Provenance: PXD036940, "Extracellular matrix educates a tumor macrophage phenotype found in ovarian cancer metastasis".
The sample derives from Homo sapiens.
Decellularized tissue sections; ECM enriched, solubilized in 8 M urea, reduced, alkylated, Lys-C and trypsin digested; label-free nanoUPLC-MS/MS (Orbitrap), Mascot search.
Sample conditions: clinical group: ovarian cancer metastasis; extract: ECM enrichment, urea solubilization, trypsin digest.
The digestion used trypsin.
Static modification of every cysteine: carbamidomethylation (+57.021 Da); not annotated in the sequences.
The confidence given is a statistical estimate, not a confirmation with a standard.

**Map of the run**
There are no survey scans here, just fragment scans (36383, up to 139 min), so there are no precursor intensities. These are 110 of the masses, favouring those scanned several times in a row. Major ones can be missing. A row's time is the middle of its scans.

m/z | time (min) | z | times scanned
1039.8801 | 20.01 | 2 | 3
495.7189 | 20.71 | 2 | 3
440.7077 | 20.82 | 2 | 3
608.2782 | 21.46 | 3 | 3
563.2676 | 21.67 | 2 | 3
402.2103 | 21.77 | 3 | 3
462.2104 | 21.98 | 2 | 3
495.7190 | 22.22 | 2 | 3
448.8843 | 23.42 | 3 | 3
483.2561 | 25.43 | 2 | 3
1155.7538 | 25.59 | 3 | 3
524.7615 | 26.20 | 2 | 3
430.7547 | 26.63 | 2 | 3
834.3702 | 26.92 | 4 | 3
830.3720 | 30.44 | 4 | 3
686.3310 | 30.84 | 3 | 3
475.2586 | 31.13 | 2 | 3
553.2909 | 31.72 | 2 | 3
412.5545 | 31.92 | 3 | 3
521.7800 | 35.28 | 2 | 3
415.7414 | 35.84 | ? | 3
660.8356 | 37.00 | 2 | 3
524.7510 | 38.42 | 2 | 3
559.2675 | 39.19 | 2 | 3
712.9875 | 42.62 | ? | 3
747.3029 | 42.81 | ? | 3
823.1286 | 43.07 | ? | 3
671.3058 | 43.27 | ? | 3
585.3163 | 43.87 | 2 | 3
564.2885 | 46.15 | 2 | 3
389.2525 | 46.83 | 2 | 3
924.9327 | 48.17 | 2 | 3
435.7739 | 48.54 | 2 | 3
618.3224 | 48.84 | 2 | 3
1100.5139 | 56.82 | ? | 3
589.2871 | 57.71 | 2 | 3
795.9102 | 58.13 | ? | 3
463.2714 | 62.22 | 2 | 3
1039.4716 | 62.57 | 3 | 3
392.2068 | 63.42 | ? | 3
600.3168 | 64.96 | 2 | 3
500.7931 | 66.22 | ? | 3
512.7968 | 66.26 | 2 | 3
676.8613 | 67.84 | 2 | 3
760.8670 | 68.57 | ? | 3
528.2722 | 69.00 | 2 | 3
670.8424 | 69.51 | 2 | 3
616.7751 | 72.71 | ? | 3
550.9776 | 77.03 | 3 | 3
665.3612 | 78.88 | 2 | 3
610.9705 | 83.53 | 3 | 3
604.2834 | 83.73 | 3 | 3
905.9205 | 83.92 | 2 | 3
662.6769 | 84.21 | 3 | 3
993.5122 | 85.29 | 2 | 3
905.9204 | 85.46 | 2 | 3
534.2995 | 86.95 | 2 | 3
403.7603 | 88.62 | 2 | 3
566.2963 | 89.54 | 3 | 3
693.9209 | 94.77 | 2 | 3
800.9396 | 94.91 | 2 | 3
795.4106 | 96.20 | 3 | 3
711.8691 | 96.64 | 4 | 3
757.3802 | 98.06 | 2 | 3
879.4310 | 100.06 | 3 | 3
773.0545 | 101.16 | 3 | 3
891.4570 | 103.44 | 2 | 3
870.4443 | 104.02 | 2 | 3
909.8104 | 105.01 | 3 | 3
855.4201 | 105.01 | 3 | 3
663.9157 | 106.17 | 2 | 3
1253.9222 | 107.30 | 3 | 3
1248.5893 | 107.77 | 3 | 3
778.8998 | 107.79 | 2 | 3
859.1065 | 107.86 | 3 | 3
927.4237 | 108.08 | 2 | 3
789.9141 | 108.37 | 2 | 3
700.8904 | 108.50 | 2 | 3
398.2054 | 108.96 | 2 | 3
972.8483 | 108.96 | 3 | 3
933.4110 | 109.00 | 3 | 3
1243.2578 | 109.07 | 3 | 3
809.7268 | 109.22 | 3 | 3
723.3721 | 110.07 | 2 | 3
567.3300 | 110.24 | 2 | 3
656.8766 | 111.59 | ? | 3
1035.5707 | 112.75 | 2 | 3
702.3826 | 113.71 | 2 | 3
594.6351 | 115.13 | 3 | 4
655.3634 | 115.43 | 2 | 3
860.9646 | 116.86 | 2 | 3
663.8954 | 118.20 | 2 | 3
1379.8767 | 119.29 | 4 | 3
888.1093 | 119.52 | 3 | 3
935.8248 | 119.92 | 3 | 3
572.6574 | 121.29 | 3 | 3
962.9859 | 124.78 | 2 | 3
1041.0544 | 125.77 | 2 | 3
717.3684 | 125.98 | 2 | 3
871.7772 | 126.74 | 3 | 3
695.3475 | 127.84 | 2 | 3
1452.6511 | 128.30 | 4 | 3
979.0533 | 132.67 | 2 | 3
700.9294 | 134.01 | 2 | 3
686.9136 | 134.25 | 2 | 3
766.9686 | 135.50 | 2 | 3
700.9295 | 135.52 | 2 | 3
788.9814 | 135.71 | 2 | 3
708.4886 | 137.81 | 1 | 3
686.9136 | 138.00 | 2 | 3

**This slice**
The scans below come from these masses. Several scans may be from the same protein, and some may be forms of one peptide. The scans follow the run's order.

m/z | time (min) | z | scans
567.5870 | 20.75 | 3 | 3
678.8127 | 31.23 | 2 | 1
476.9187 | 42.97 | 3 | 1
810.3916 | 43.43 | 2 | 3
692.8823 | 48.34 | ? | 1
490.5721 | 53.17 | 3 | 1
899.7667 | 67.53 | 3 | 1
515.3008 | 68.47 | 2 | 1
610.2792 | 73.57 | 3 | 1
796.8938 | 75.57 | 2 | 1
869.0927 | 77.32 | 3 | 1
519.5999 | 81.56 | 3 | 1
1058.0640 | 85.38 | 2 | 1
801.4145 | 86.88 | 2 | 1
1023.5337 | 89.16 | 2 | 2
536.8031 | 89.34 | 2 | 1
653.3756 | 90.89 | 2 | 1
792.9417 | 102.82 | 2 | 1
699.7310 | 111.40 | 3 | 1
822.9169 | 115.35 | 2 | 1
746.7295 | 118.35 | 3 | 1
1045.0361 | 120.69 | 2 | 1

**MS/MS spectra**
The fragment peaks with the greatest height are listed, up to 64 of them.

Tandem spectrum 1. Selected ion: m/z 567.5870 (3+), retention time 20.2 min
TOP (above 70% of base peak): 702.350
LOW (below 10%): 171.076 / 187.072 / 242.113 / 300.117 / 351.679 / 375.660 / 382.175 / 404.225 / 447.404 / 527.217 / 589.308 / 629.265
Peak labels:
mz,ion
171.076,internal P(ox)G
187.072,b2
242.113,internal P(ox)GA
300.117,b3
351.679,y7^2+
404.225,y4
589.308,y6
702.350,y7
Likeliest peptide: GEP(ox)GAP(ox)GENGTP(ox)GQTGAR
Reliability: less likely, 35%
Runners-up: none of these, more likely than not, 65%
Protein: Collagen alpha-2(I) chain (COL1A2, P08123), if the peptide is right

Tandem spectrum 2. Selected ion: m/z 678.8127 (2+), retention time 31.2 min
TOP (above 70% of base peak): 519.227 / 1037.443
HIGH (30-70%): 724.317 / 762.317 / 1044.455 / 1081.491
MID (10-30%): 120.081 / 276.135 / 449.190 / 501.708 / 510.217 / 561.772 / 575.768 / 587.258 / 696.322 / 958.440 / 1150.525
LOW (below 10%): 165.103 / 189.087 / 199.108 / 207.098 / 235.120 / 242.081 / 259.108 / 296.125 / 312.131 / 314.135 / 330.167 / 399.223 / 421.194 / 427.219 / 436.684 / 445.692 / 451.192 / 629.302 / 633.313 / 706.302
Peak labels:
mz,ion
120.081,Imm-F
189.087,y2-H2O
199.108,internal PT
207.098,y2
235.120,internal HP
259.108,b2-NH3
276.135,b2
296.125,internal PTD-H2O
312.131,internal SSH
314.135,internal PTD
330.167,internal TDI
427.219,internal PTDI
449.190,internal SSHH
451.192,internal HPTD
510.217,b9-H2O^2+
519.227,b9^2+
575.768,b10^2+
587.258,b5
633.313,y6
696.322,a6
706.302,b6-H2O
724.317,b6
1037.443,b9
1081.491,y10
1150.525,b10
Likeliest peptide: FQSSHHPTDITS
Reliability: highly likely, 85%
Runners-up: none of these, less likely, 15%
Protein: Endoplasmin (HSP90B1, P14625)

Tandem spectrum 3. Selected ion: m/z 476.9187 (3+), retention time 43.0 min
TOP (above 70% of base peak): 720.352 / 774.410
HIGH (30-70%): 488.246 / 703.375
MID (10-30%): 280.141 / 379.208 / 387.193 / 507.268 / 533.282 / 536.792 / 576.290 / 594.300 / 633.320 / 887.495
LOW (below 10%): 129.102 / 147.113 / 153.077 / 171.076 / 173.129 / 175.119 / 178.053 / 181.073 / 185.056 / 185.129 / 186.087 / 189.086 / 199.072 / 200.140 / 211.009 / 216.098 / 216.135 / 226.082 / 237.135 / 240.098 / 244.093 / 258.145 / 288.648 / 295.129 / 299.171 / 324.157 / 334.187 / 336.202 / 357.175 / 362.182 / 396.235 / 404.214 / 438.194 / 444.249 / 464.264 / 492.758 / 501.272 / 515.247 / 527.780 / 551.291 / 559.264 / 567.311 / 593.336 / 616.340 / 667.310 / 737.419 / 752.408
Peak labels:
mz,ion
175.119,y1
185.129,internal LA
186.087,internal AN
216.098,a2
216.135,internal SK
226.082,b2-H2O
244.093,b2
299.171,internal LAN
357.175,b3
444.249,y8^2+
488.246,y4
492.758,y9-NH3^2+
501.272,y9^2+
527.780,y10-H2O^2+
536.792,y10^2+
593.336,y11^2+
616.340,y5
703.375,y6
774.410,y7
887.495,y8
Likeliest peptide: NELANIASKPSER
Reliability: almost certain, 99%
Protein: Collagen alpha-1(XII) chain (COL12A1, Q99715)

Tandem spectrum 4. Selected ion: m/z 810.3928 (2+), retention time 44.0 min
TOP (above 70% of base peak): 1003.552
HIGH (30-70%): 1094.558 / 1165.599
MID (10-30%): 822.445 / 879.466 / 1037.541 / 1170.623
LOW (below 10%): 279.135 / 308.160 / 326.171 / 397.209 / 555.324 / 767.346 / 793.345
Peak labels:
mz,ion
555.324,y5
822.445,y8
879.466,y9
1037.541,y11
1094.558,y12
1165.599,y13
Likeliest peptide: GPNGEAGSAGPP(ox)GPP(ox)GLR
Reliability: less likely, 35%
Runners-up: none of these, more likely than not, 65%
Protein: Collagen alpha-2(I) chain (COL1A2, P08123), if the peptide is right

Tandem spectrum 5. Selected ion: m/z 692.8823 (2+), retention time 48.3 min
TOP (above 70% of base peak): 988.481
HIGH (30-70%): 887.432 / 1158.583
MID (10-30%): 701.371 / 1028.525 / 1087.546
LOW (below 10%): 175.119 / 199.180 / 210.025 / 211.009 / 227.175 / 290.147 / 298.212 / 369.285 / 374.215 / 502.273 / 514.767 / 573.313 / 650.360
Peak labels:
mz,ion
175.119,y1
199.180,a2
227.175,b2
298.212,b3
374.215,y3
502.273,y4
573.313,y5
701.371,y6
887.432,y8
988.481,y9
1087.546,y10
1158.583,y11
Likeliest peptide: LLAVTGEQAQQAR
Reliability: almost certain, 99%
Protein: Alanine--tRNA ligase, mitochondrial (AARS2, Q5JTZ9)

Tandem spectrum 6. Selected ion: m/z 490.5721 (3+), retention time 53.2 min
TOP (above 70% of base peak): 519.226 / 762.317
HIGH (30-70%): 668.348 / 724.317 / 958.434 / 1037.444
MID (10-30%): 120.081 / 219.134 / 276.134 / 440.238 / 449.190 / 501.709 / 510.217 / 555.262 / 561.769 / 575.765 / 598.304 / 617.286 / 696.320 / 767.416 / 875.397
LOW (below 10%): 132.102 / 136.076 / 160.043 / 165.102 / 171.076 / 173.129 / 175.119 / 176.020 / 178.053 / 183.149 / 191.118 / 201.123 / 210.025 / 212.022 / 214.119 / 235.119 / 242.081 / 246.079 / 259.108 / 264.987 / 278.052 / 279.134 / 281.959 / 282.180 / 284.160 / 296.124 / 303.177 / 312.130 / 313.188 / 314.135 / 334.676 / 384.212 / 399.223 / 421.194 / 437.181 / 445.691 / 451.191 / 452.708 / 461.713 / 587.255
Relative to scan 2, this peptide measures about 113.08 Da heavier. The peaks in common include scan 2's b2, b5, b6, b9, b9^2+ and b10^2+.
Peak labels:
mz,ion
120.081,Imm-F
132.102,y1
201.123,y2-H2O
219.134,y2
235.119,internal HP
259.108,b2-NH3
276.134,b2
296.124,internal PTD-H2O
312.130,internal SSH
314.135,internal PTD
449.190,internal SSHH
451.191,internal HPTD
452.708,b8-H2O^2+
461.713,b8^2+
510.217,b9-H2O^2+
519.226,b9^2+
575.765,b10^2+
587.255,b5
617.286,b11-H2O^2+
696.320,a6
724.317,b6
1037.444,b9
Likeliest peptide: FQSSHHPTDITSL
Reliability: almost certain, 99%
Protein: Endoplasmin (HSP90B1, P14625)

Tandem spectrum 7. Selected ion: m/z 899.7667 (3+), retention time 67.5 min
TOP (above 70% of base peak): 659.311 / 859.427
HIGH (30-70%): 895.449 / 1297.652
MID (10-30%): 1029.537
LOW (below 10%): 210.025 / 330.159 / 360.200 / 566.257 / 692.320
Peak labels:
mz,ion
330.159,y6^2+
360.200,y3
566.257,internal P(ox)P(ox)GPQG
659.311,y6
859.427,y8
895.449,y18^2+
1029.537,y10
1297.652,y13
Likeliest peptide: GDIGP(ox)P(ox)GPQGPP(ox)GPQGPNGLSIP(ox)GEQGR
Reliability: less likely, 15%
Runners-up: GDIGPP(ox)GP(ox)QGPP(ox)GPQGPNGLSIP(ox)GEQGR, less likely, 15%; none of these, more likely than not, 70%
Protein: Collagen alpha-1(XII) chain (COL12A1, Q99715), if the peptide is right

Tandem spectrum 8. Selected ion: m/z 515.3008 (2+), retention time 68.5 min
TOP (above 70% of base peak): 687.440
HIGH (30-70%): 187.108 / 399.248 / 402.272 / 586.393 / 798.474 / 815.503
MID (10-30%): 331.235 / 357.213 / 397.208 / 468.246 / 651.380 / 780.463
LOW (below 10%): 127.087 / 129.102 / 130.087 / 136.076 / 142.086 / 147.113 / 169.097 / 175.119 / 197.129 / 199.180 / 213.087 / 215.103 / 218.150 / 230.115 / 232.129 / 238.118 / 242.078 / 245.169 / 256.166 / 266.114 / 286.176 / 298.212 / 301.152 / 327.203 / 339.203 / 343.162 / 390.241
Peak labels:
mz,ion
129.102,y1-H2O
130.087,y1-NH3
147.113,y1
187.108,a2
215.103,b2
218.150,y2
230.115,internal QT
256.166,internal ALA
286.176,internal TAL
298.212,internal LAL
301.152,internal QTA
331.235,y3
343.162,b3
357.213,internal TALA
399.248,y8-H2O^2+
402.272,y4
586.393,y6
687.440,y7
798.474,y8-NH3
815.503,y8
Likeliest peptide: DVQTALALAK
Reliability: almost certain, 99%
Protein: 3-hydroxyacyl-CoA dehydrogenase type-2 (HSD17B10, Q99714)

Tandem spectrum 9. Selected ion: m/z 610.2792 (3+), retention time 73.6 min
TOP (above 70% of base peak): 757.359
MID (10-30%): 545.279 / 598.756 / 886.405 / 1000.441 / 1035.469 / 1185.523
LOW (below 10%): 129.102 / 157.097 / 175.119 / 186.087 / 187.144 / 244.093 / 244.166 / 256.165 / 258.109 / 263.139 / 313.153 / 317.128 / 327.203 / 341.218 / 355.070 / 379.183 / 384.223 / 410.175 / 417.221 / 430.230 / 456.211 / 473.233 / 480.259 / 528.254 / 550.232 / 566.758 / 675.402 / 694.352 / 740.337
Peak labels:
mz,ion
129.102,a1
157.097,b1
175.119,y1
186.087,internal GQ
244.093,internal NE
256.165,b2
258.109,internal AGE
317.128,internal MGQ
327.203,b3
379.183,y7^2+
384.223,b4
417.221,y4
528.254,y5-NH3
545.279,y5
740.337,y7-NH3
757.359,y7
886.405,y8
1000.441,y9
1185.523,y11
Likeliest peptide: (carb)-LVAGEMGQNEPDQGGQR
Reliability: highly likely, 85%
Runners-up: none of these, less likely, 15%
Protein: 3-hydroxyacyl-CoA dehydrogenase type-2 (HSD17B10, Q99714)

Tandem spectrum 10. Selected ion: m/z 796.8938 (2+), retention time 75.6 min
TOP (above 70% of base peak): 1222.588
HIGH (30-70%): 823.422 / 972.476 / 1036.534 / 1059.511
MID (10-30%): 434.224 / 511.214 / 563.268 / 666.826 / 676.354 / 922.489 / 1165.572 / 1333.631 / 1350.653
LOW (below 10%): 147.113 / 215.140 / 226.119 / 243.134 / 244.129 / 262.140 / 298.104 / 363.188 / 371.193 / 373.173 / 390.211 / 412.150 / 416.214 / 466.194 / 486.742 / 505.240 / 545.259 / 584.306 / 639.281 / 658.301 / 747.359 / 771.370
Peak labels:
mz,ion
147.113,y1
215.140,a2
243.134,b2
244.129,y2-H2O
262.140,y2
363.188,y3
371.193,b3
416.214,y4-H2O
434.224,y4
545.259,y5-H2O
563.268,y5
666.826,y12-H2O^2+
676.354,y6
823.422,y7
922.489,y8
1036.534,y9
1165.572,y10
1222.588,y11
1333.631,y12-NH3
1350.653,y12
Likeliest peptide: LEQGENVFLQ(deam)ATDK
Reliability: almost certain, 99%
Protein: Complement C1q subcomponent subunit B (C1QB, P02746)

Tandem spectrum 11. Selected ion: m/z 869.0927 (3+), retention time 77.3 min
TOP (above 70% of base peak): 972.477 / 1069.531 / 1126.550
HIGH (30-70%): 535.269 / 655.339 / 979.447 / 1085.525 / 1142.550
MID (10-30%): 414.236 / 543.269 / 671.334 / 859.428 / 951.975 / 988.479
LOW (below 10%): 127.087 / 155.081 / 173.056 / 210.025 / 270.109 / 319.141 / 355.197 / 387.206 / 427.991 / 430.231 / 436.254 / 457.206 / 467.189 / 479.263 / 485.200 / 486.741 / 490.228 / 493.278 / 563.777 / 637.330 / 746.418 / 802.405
Peak labels:
mz,ion
127.087,internal GP-CO
155.081,internal GP
173.056,internal DG
355.197,internal PIGS
414.236,y4
436.254,internal PAGPI
485.200,b6-H2O
486.741,y10^2+
493.278,internal PAGPIG
535.269,y11^2+
563.777,y12^2+
655.339,y7
802.405,y8
859.428,y9
972.477,y10
979.447,b12-H2O
1069.531,y11
1126.550,y12
Likeliest peptide: GSDGSVGP(ox)VGPAGPIGSAGPP(ox)GFP(ox)GAP(ox)GPK
Reliability: less likely, 10%
Runners-up: GSDGSVGPVGP(ox)AGPIGSAGPP(ox)GFP(ox)GAP(ox)GPK, less likely, 10%; GSDGSVGPVGPAGP(ox)IGSAGPP(ox)GFP(ox)GAP(ox)GPK, less likely, 10%; none of these, more likely than not, 70%
Protein: Collagen alpha-2(I) chain (COL1A2, P08123), if the peptide is right

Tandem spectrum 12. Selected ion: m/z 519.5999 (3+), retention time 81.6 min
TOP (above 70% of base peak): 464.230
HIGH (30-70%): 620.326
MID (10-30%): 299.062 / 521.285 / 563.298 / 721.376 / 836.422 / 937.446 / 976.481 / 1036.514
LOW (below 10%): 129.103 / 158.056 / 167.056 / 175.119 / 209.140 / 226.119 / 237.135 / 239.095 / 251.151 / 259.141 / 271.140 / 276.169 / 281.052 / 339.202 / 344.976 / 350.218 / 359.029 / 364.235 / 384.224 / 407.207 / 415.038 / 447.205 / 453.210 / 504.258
Peak labels:
mz,ion
158.056,b1
175.119,y1
209.140,internal HV-CO
237.135,internal HV
251.151,internal LH
259.141,y2-NH3
271.140,b2
276.169,y2
350.218,internal LHV
364.235,internal LLH
384.224,b3
407.207,y3
447.205,y4-NH3
453.210,internal HVTD
464.230,y4
504.258,b4-NH3
521.285,b4
563.298,y5
620.326,y6
721.376,y7
836.422,b7
937.446,y9
976.481,b9-H2O
1036.514,y10
Likeliest peptide: (carb)-NLLHVTDTGVGMTR
Reliability: highly likely, 90%
Protein: Endoplasmin (HSP90B1, P14625)

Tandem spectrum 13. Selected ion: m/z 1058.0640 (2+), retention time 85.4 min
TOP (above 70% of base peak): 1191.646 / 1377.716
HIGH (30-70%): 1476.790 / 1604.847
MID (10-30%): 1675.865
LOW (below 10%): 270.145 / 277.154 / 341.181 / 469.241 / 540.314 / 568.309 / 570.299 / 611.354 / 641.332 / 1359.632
Peak labels:
mz,ion
270.145,internal P(ox)GV
341.181,b4
469.241,internal P(ox)GVAGA
540.314,a7
568.309,b7
570.299,y6
641.332,y7
1191.646,y13
1377.716,y15
1476.790,y16
1604.847,y18
1675.865,y19
Likeliest peptide: GLP(ox)GVAGAVGEP(ox)GPLGIAGPP(ox)GAR
Reliability: less likely, 35%
Runners-up: none of these, more likely than not, 65%
Protein: Collagen alpha-2(I) chain (COL1A2, P08123), if the peptide is right

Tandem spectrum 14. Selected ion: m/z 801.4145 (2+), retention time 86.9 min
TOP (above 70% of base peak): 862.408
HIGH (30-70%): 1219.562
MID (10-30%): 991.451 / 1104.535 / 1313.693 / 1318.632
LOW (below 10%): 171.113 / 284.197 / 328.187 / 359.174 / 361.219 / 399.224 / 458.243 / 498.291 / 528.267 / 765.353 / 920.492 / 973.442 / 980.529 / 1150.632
Peak labels:
mz,ion
171.113,b2
284.197,b3
328.187,internal LVD
361.219,y3
498.291,b5
765.353,y7
862.408,y8
973.442,y9-H2O
991.451,y9
1104.535,y10
1219.562,y11
1318.632,y12
Likeliest peptide: AVLVDLEPGTMDSVR
Reliability: almost certain, 99%
Protein: Tubulin beta-4B chain (TUBB4B, P68371) (or a close relative)

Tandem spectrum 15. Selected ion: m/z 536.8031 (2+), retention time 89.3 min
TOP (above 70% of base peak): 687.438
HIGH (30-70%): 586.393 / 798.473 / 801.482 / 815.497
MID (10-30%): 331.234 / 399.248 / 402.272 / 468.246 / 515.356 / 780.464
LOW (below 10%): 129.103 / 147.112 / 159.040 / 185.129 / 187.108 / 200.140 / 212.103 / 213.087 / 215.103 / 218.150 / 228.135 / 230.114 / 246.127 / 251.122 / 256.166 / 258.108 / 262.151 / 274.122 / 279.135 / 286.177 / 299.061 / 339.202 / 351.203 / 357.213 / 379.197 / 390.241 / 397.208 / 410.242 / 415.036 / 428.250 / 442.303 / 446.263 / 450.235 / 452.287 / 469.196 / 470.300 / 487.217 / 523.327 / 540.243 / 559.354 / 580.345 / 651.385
Relative to scan 8, the neutral mass is about 43.00 Da heavier. Shared peaks include scan 8's y1, y2, y3, y4, y6, y7 and y8. Moved by the same mass: that scan's b2 to 258.108.
Peak labels:
mz,ion
129.103,y1-H2O
147.112,y1
159.040,b1
185.129,internal AL
200.140,y2-H2O
218.150,y2
228.135,internal VQ
230.114,a2
256.166,internal ALA
258.108,b2
286.177,internal TAL
331.234,y3
357.213,internal TALA
399.248,y8-H2O^2+
402.272,y4
487.217,b4
515.356,y5
540.243,b5-H2O
586.393,y6
687.438,y7
798.473,y8-NH3
815.497,y8
Likeliest peptide: (carb)-DVQTALALAK
Reliability: highly likely, 90%
Protein: 3-hydroxyacyl-CoA dehydrogenase type-2 (HSD17B10, Q99714)

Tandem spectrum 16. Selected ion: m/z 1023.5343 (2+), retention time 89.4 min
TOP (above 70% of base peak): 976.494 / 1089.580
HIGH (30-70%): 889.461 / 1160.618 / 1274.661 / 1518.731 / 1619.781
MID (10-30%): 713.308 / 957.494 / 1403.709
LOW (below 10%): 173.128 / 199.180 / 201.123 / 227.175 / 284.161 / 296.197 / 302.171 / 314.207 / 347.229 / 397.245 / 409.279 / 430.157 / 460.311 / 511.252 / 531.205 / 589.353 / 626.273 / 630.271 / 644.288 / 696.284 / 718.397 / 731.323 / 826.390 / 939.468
Peak labels:
mz,ion
173.128,internal IS-CO
199.180,a2
201.123,internal IS
227.175,b2
284.161,internal SLT-H2O
296.197,b3-H2O
302.171,internal SLT
314.207,b3
347.229,y3
409.279,b4-H2O
430.157,internal DENA
460.311,y4
589.353,y5
718.397,y6
889.461,y8
939.468,b9-H2O
957.494,b9
976.494,y9
1089.580,y10
1160.618,y11
1274.661,y12
1403.709,y13
1518.731,y14
1619.781,y15
Likeliest peptide: LISLTDENALSGNEELTVK
Reliability: almost certain, 99%
Protein: Endoplasmin (HSP90B1, P14625)

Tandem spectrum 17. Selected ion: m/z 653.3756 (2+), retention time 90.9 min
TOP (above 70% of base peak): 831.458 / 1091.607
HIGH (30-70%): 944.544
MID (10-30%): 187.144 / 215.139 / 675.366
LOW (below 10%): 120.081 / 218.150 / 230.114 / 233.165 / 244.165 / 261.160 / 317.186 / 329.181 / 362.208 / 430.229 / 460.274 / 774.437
Peak labels:
mz,ion
120.081,Imm-F
187.144,a2
215.139,b2
261.160,y2
329.181,internal ITN
362.208,y3
831.458,b7
944.544,b8
1091.607,y9
Likeliest peptide: LTVELFQITNK
Reliability: more likely than not, 70%
Runners-up: none of these, less likely, 30%
Protein: Choline transporter-like protein 3 (SLC44A3, Q8N4M1), if the peptide is right

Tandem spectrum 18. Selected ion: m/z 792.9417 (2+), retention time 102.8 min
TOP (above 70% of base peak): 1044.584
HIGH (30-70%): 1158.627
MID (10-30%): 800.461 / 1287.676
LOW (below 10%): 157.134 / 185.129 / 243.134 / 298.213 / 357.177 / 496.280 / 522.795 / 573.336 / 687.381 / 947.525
Peak labels:
mz,ion
157.134,a2
185.129,b2
243.134,internal IE
298.213,b3
357.177,internal IEN
522.795,y9^2+
573.336,y5
687.381,y6
800.461,y7
947.525,y8
1044.584,y9
1158.627,y10
1287.676,y11
Likeliest peptide: AIIENPFLNGEVIR
Reliability: almost certain, 99%
Protein: 3-hydroxyacyl-CoA dehydrogenase type-2 (HSD17B10, Q99714)

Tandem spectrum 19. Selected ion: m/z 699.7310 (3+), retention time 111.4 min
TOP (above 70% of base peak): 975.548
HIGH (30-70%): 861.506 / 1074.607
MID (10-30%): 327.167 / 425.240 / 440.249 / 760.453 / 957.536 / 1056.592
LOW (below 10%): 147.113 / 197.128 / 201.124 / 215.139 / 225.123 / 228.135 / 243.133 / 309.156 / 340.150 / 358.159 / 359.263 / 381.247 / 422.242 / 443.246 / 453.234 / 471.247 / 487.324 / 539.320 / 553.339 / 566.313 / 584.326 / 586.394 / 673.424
Peak labels:
mz,ion
147.113,y1
215.139,a2
225.123,b2-H2O
228.135,internal VQ
243.133,b2
309.156,internal PTQ-H2O
327.167,internal PTQ
340.150,b3-H2O
358.159,b3
359.263,y3
440.249,internal LPTQ
453.234,b4-H2O
471.247,b4
487.324,y4
539.320,internal PTQLV
566.313,b5-H2O
584.326,b5
586.394,y5
673.424,y6
760.453,y7
861.506,y8
957.536,y9-H2O
975.548,y9
1056.592,y10-H2O
1074.607,y10
Likeliest peptide: EIDILPTQLVNTSSVQLVK
Reliability: almost certain, 99%
Protein: [Pyruvate dehydrogenase (acetyl-transferring)] kinase isozyme 4, mitochondrial (PDK4, Q16654)

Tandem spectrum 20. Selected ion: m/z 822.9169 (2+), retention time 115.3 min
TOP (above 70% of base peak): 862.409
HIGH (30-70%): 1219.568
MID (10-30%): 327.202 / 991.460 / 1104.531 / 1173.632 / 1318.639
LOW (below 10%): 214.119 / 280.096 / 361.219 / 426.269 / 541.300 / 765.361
Against scan 14, this peptide measures about 43.00 Da heavier. Recurring here: scan 14's y3, y7, y8, y9, y10, y11 and y12. Shifted by that mass: scan 14's b2 to 214.119, b3 to 327.202, b5 to 541.300.
Peak labels:
mz,ion
214.119,b2
327.202,b3
361.219,y3
426.269,b4
541.300,b5
765.361,y7
862.409,y8
991.460,y9
1104.531,y10
1219.568,y11
1318.639,y12
Likeliest peptide: (carb)-AVLVDLEPGTMDSVR
Reliability: highly likely, 85%
Runners-up: none of these, less likely, 15%
Protein: Tubulin beta-4B chain (TUBB4B, P68371) (or a close relative)

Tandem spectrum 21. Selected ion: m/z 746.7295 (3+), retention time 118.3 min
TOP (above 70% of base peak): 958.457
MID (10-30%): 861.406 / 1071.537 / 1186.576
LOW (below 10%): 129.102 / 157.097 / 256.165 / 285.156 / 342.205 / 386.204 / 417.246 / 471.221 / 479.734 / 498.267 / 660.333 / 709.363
Peak labels:
mz,ion
129.102,a1
157.097,b1
256.165,b2
285.156,internal VGQ
342.205,internal LLD
417.246,y4
471.221,y10-NH3^2+
479.734,y10^2+
498.267,b5
660.333,y7
709.363,b8-H2O
861.406,y9
958.457,y10
1071.537,y11
1186.576,y12
Likeliest peptide: (carb)-LVGQGASAVLLDLPNSGGEAQAK
Reliability: about even, 40%
Runners-up: none of these, about even, 60%
Protein: 3-hydroxyacyl-CoA dehydrogenase type-2 (HSD17B10, Q99714), if the peptide is right

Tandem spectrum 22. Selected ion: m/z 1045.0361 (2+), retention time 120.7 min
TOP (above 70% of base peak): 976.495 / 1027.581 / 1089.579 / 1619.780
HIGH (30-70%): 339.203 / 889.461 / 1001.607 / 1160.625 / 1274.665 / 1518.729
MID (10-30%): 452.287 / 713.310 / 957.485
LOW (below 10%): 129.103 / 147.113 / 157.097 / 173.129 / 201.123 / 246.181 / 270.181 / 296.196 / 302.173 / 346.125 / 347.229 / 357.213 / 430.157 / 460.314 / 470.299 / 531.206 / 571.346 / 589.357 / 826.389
Relative to scan 16, this peptide measures about 43.00 Da heavier. The peaks in common include scan 16's y5, y8, y9, y10, y11, y12, y14 and y15. Moved by the same mass: scan 16's b2 to 270.181, b3 to 357.213.
Peak labels:
mz,ion
129.103,a1
147.113,y1
157.097,b1
173.129,internal IS-CO
201.123,internal IS
246.181,y2
270.181,b2
302.173,internal SLT
339.203,b3-H2O
346.125,internal TDE
347.229,y3
357.213,b3
430.157,internal DENA
452.287,b4-H2O
460.314,y4
470.299,b4
571.346,b5
589.357,y5
889.461,y8
976.495,y9
1089.579,y10
1160.625,y11
1274.665,y12
1518.729,y14
1619.780,y15
Likeliest peptide: (carb)-LISLTDENALSGNEELTVK
Reliability: highly likely, 85%
Runners-up: none of these, less likely, 15%
Protein: Endoplasmin (HSP90B1, P14625)

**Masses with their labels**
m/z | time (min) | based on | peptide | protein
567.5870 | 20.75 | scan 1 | GEP(ox)GAP(ox)GENGTP(ox)GQTGAR (only a guess) | COL1A2, if the peptide is right
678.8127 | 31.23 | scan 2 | FQSSHHPTDITS | HSP90B1
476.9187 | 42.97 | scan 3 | NELANIASKPSER | COL12A1
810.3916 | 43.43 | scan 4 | GPNGEAGSAGPP(ox)GPP(ox)GLR (only a guess) | COL1A2, if the peptide is right
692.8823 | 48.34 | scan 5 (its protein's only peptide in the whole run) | LLAVTGEQAQQAR | AARS2 (rests on one peptide)
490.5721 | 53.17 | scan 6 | FQSSHHPTDITSL | HSP90B1
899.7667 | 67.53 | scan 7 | GDIGP(ox)P(ox)GPQGPP(ox)GPQGPNGLSIP(ox)GEQGR (only a guess) | COL12A1, if the peptide is right
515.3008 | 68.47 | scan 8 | DVQTALALAK | HSD17B10
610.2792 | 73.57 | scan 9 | (carb)-LVAGEMGQNEPDQGGQR | HSD17B10
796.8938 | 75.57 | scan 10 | LEQGENVFLQ(deam)ATDK | C1QB
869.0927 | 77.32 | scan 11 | GSDGSVGP(ox)VGPAGPIGSAGPP(ox)GFP(ox)GAP(ox)GPK (only a guess) | COL1A2, if the peptide is right
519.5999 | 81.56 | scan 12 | (carb)-NLLHVTDTGVGMTR | HSP90B1
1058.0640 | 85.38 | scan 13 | GLP(ox)GVAGAVGEP(ox)GPLGIAGPP(ox)GAR (only a guess) | COL1A2, if the peptide is right
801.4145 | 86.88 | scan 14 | AVLVDLEPGTMDSVR | TUBB4B (or a close relative)
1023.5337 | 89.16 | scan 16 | LISLTDENALSGNEELTVK | HSP90B1
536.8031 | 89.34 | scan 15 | (carb)-DVQTALALAK | HSD17B10
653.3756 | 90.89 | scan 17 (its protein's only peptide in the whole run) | LTVELFQITNK (uncertain) | SLC44A3, if the peptide is right (rests on one peptide)
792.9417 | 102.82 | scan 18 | AIIENPFLNGEVIR | HSD17B10
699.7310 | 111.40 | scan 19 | EIDILPTQLVNTSSVQLVK | PDK4
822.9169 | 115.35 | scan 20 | (carb)-AVLVDLEPGTMDSVR | TUBB4B (or a close relative)
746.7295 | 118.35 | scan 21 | (carb)-LVGQGASAVLLDLPNSGGEAQAK (only a guess) | HSD17B10, if the peptide is right
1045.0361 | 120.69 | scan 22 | (carb)-LISLTDENALSGNEELTVK | HSP90B1

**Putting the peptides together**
- Scans 2, 6, 12, 16 and 22: 4 peptides of Endoplasmin (HSP90B1, P14625). These scans cover residues 117-135, 143-156 and 512-524 of its 803 residues.
- Scans 8, 9, 15 and 18: 3 peptides of 3-hydroxyacyl-CoA dehydrogenase type-2 (HSD17B10, Q99714). These scans cover residues 70-79, 131-147 and 239-252 of its 261 residues. Scan 21 may belong here too.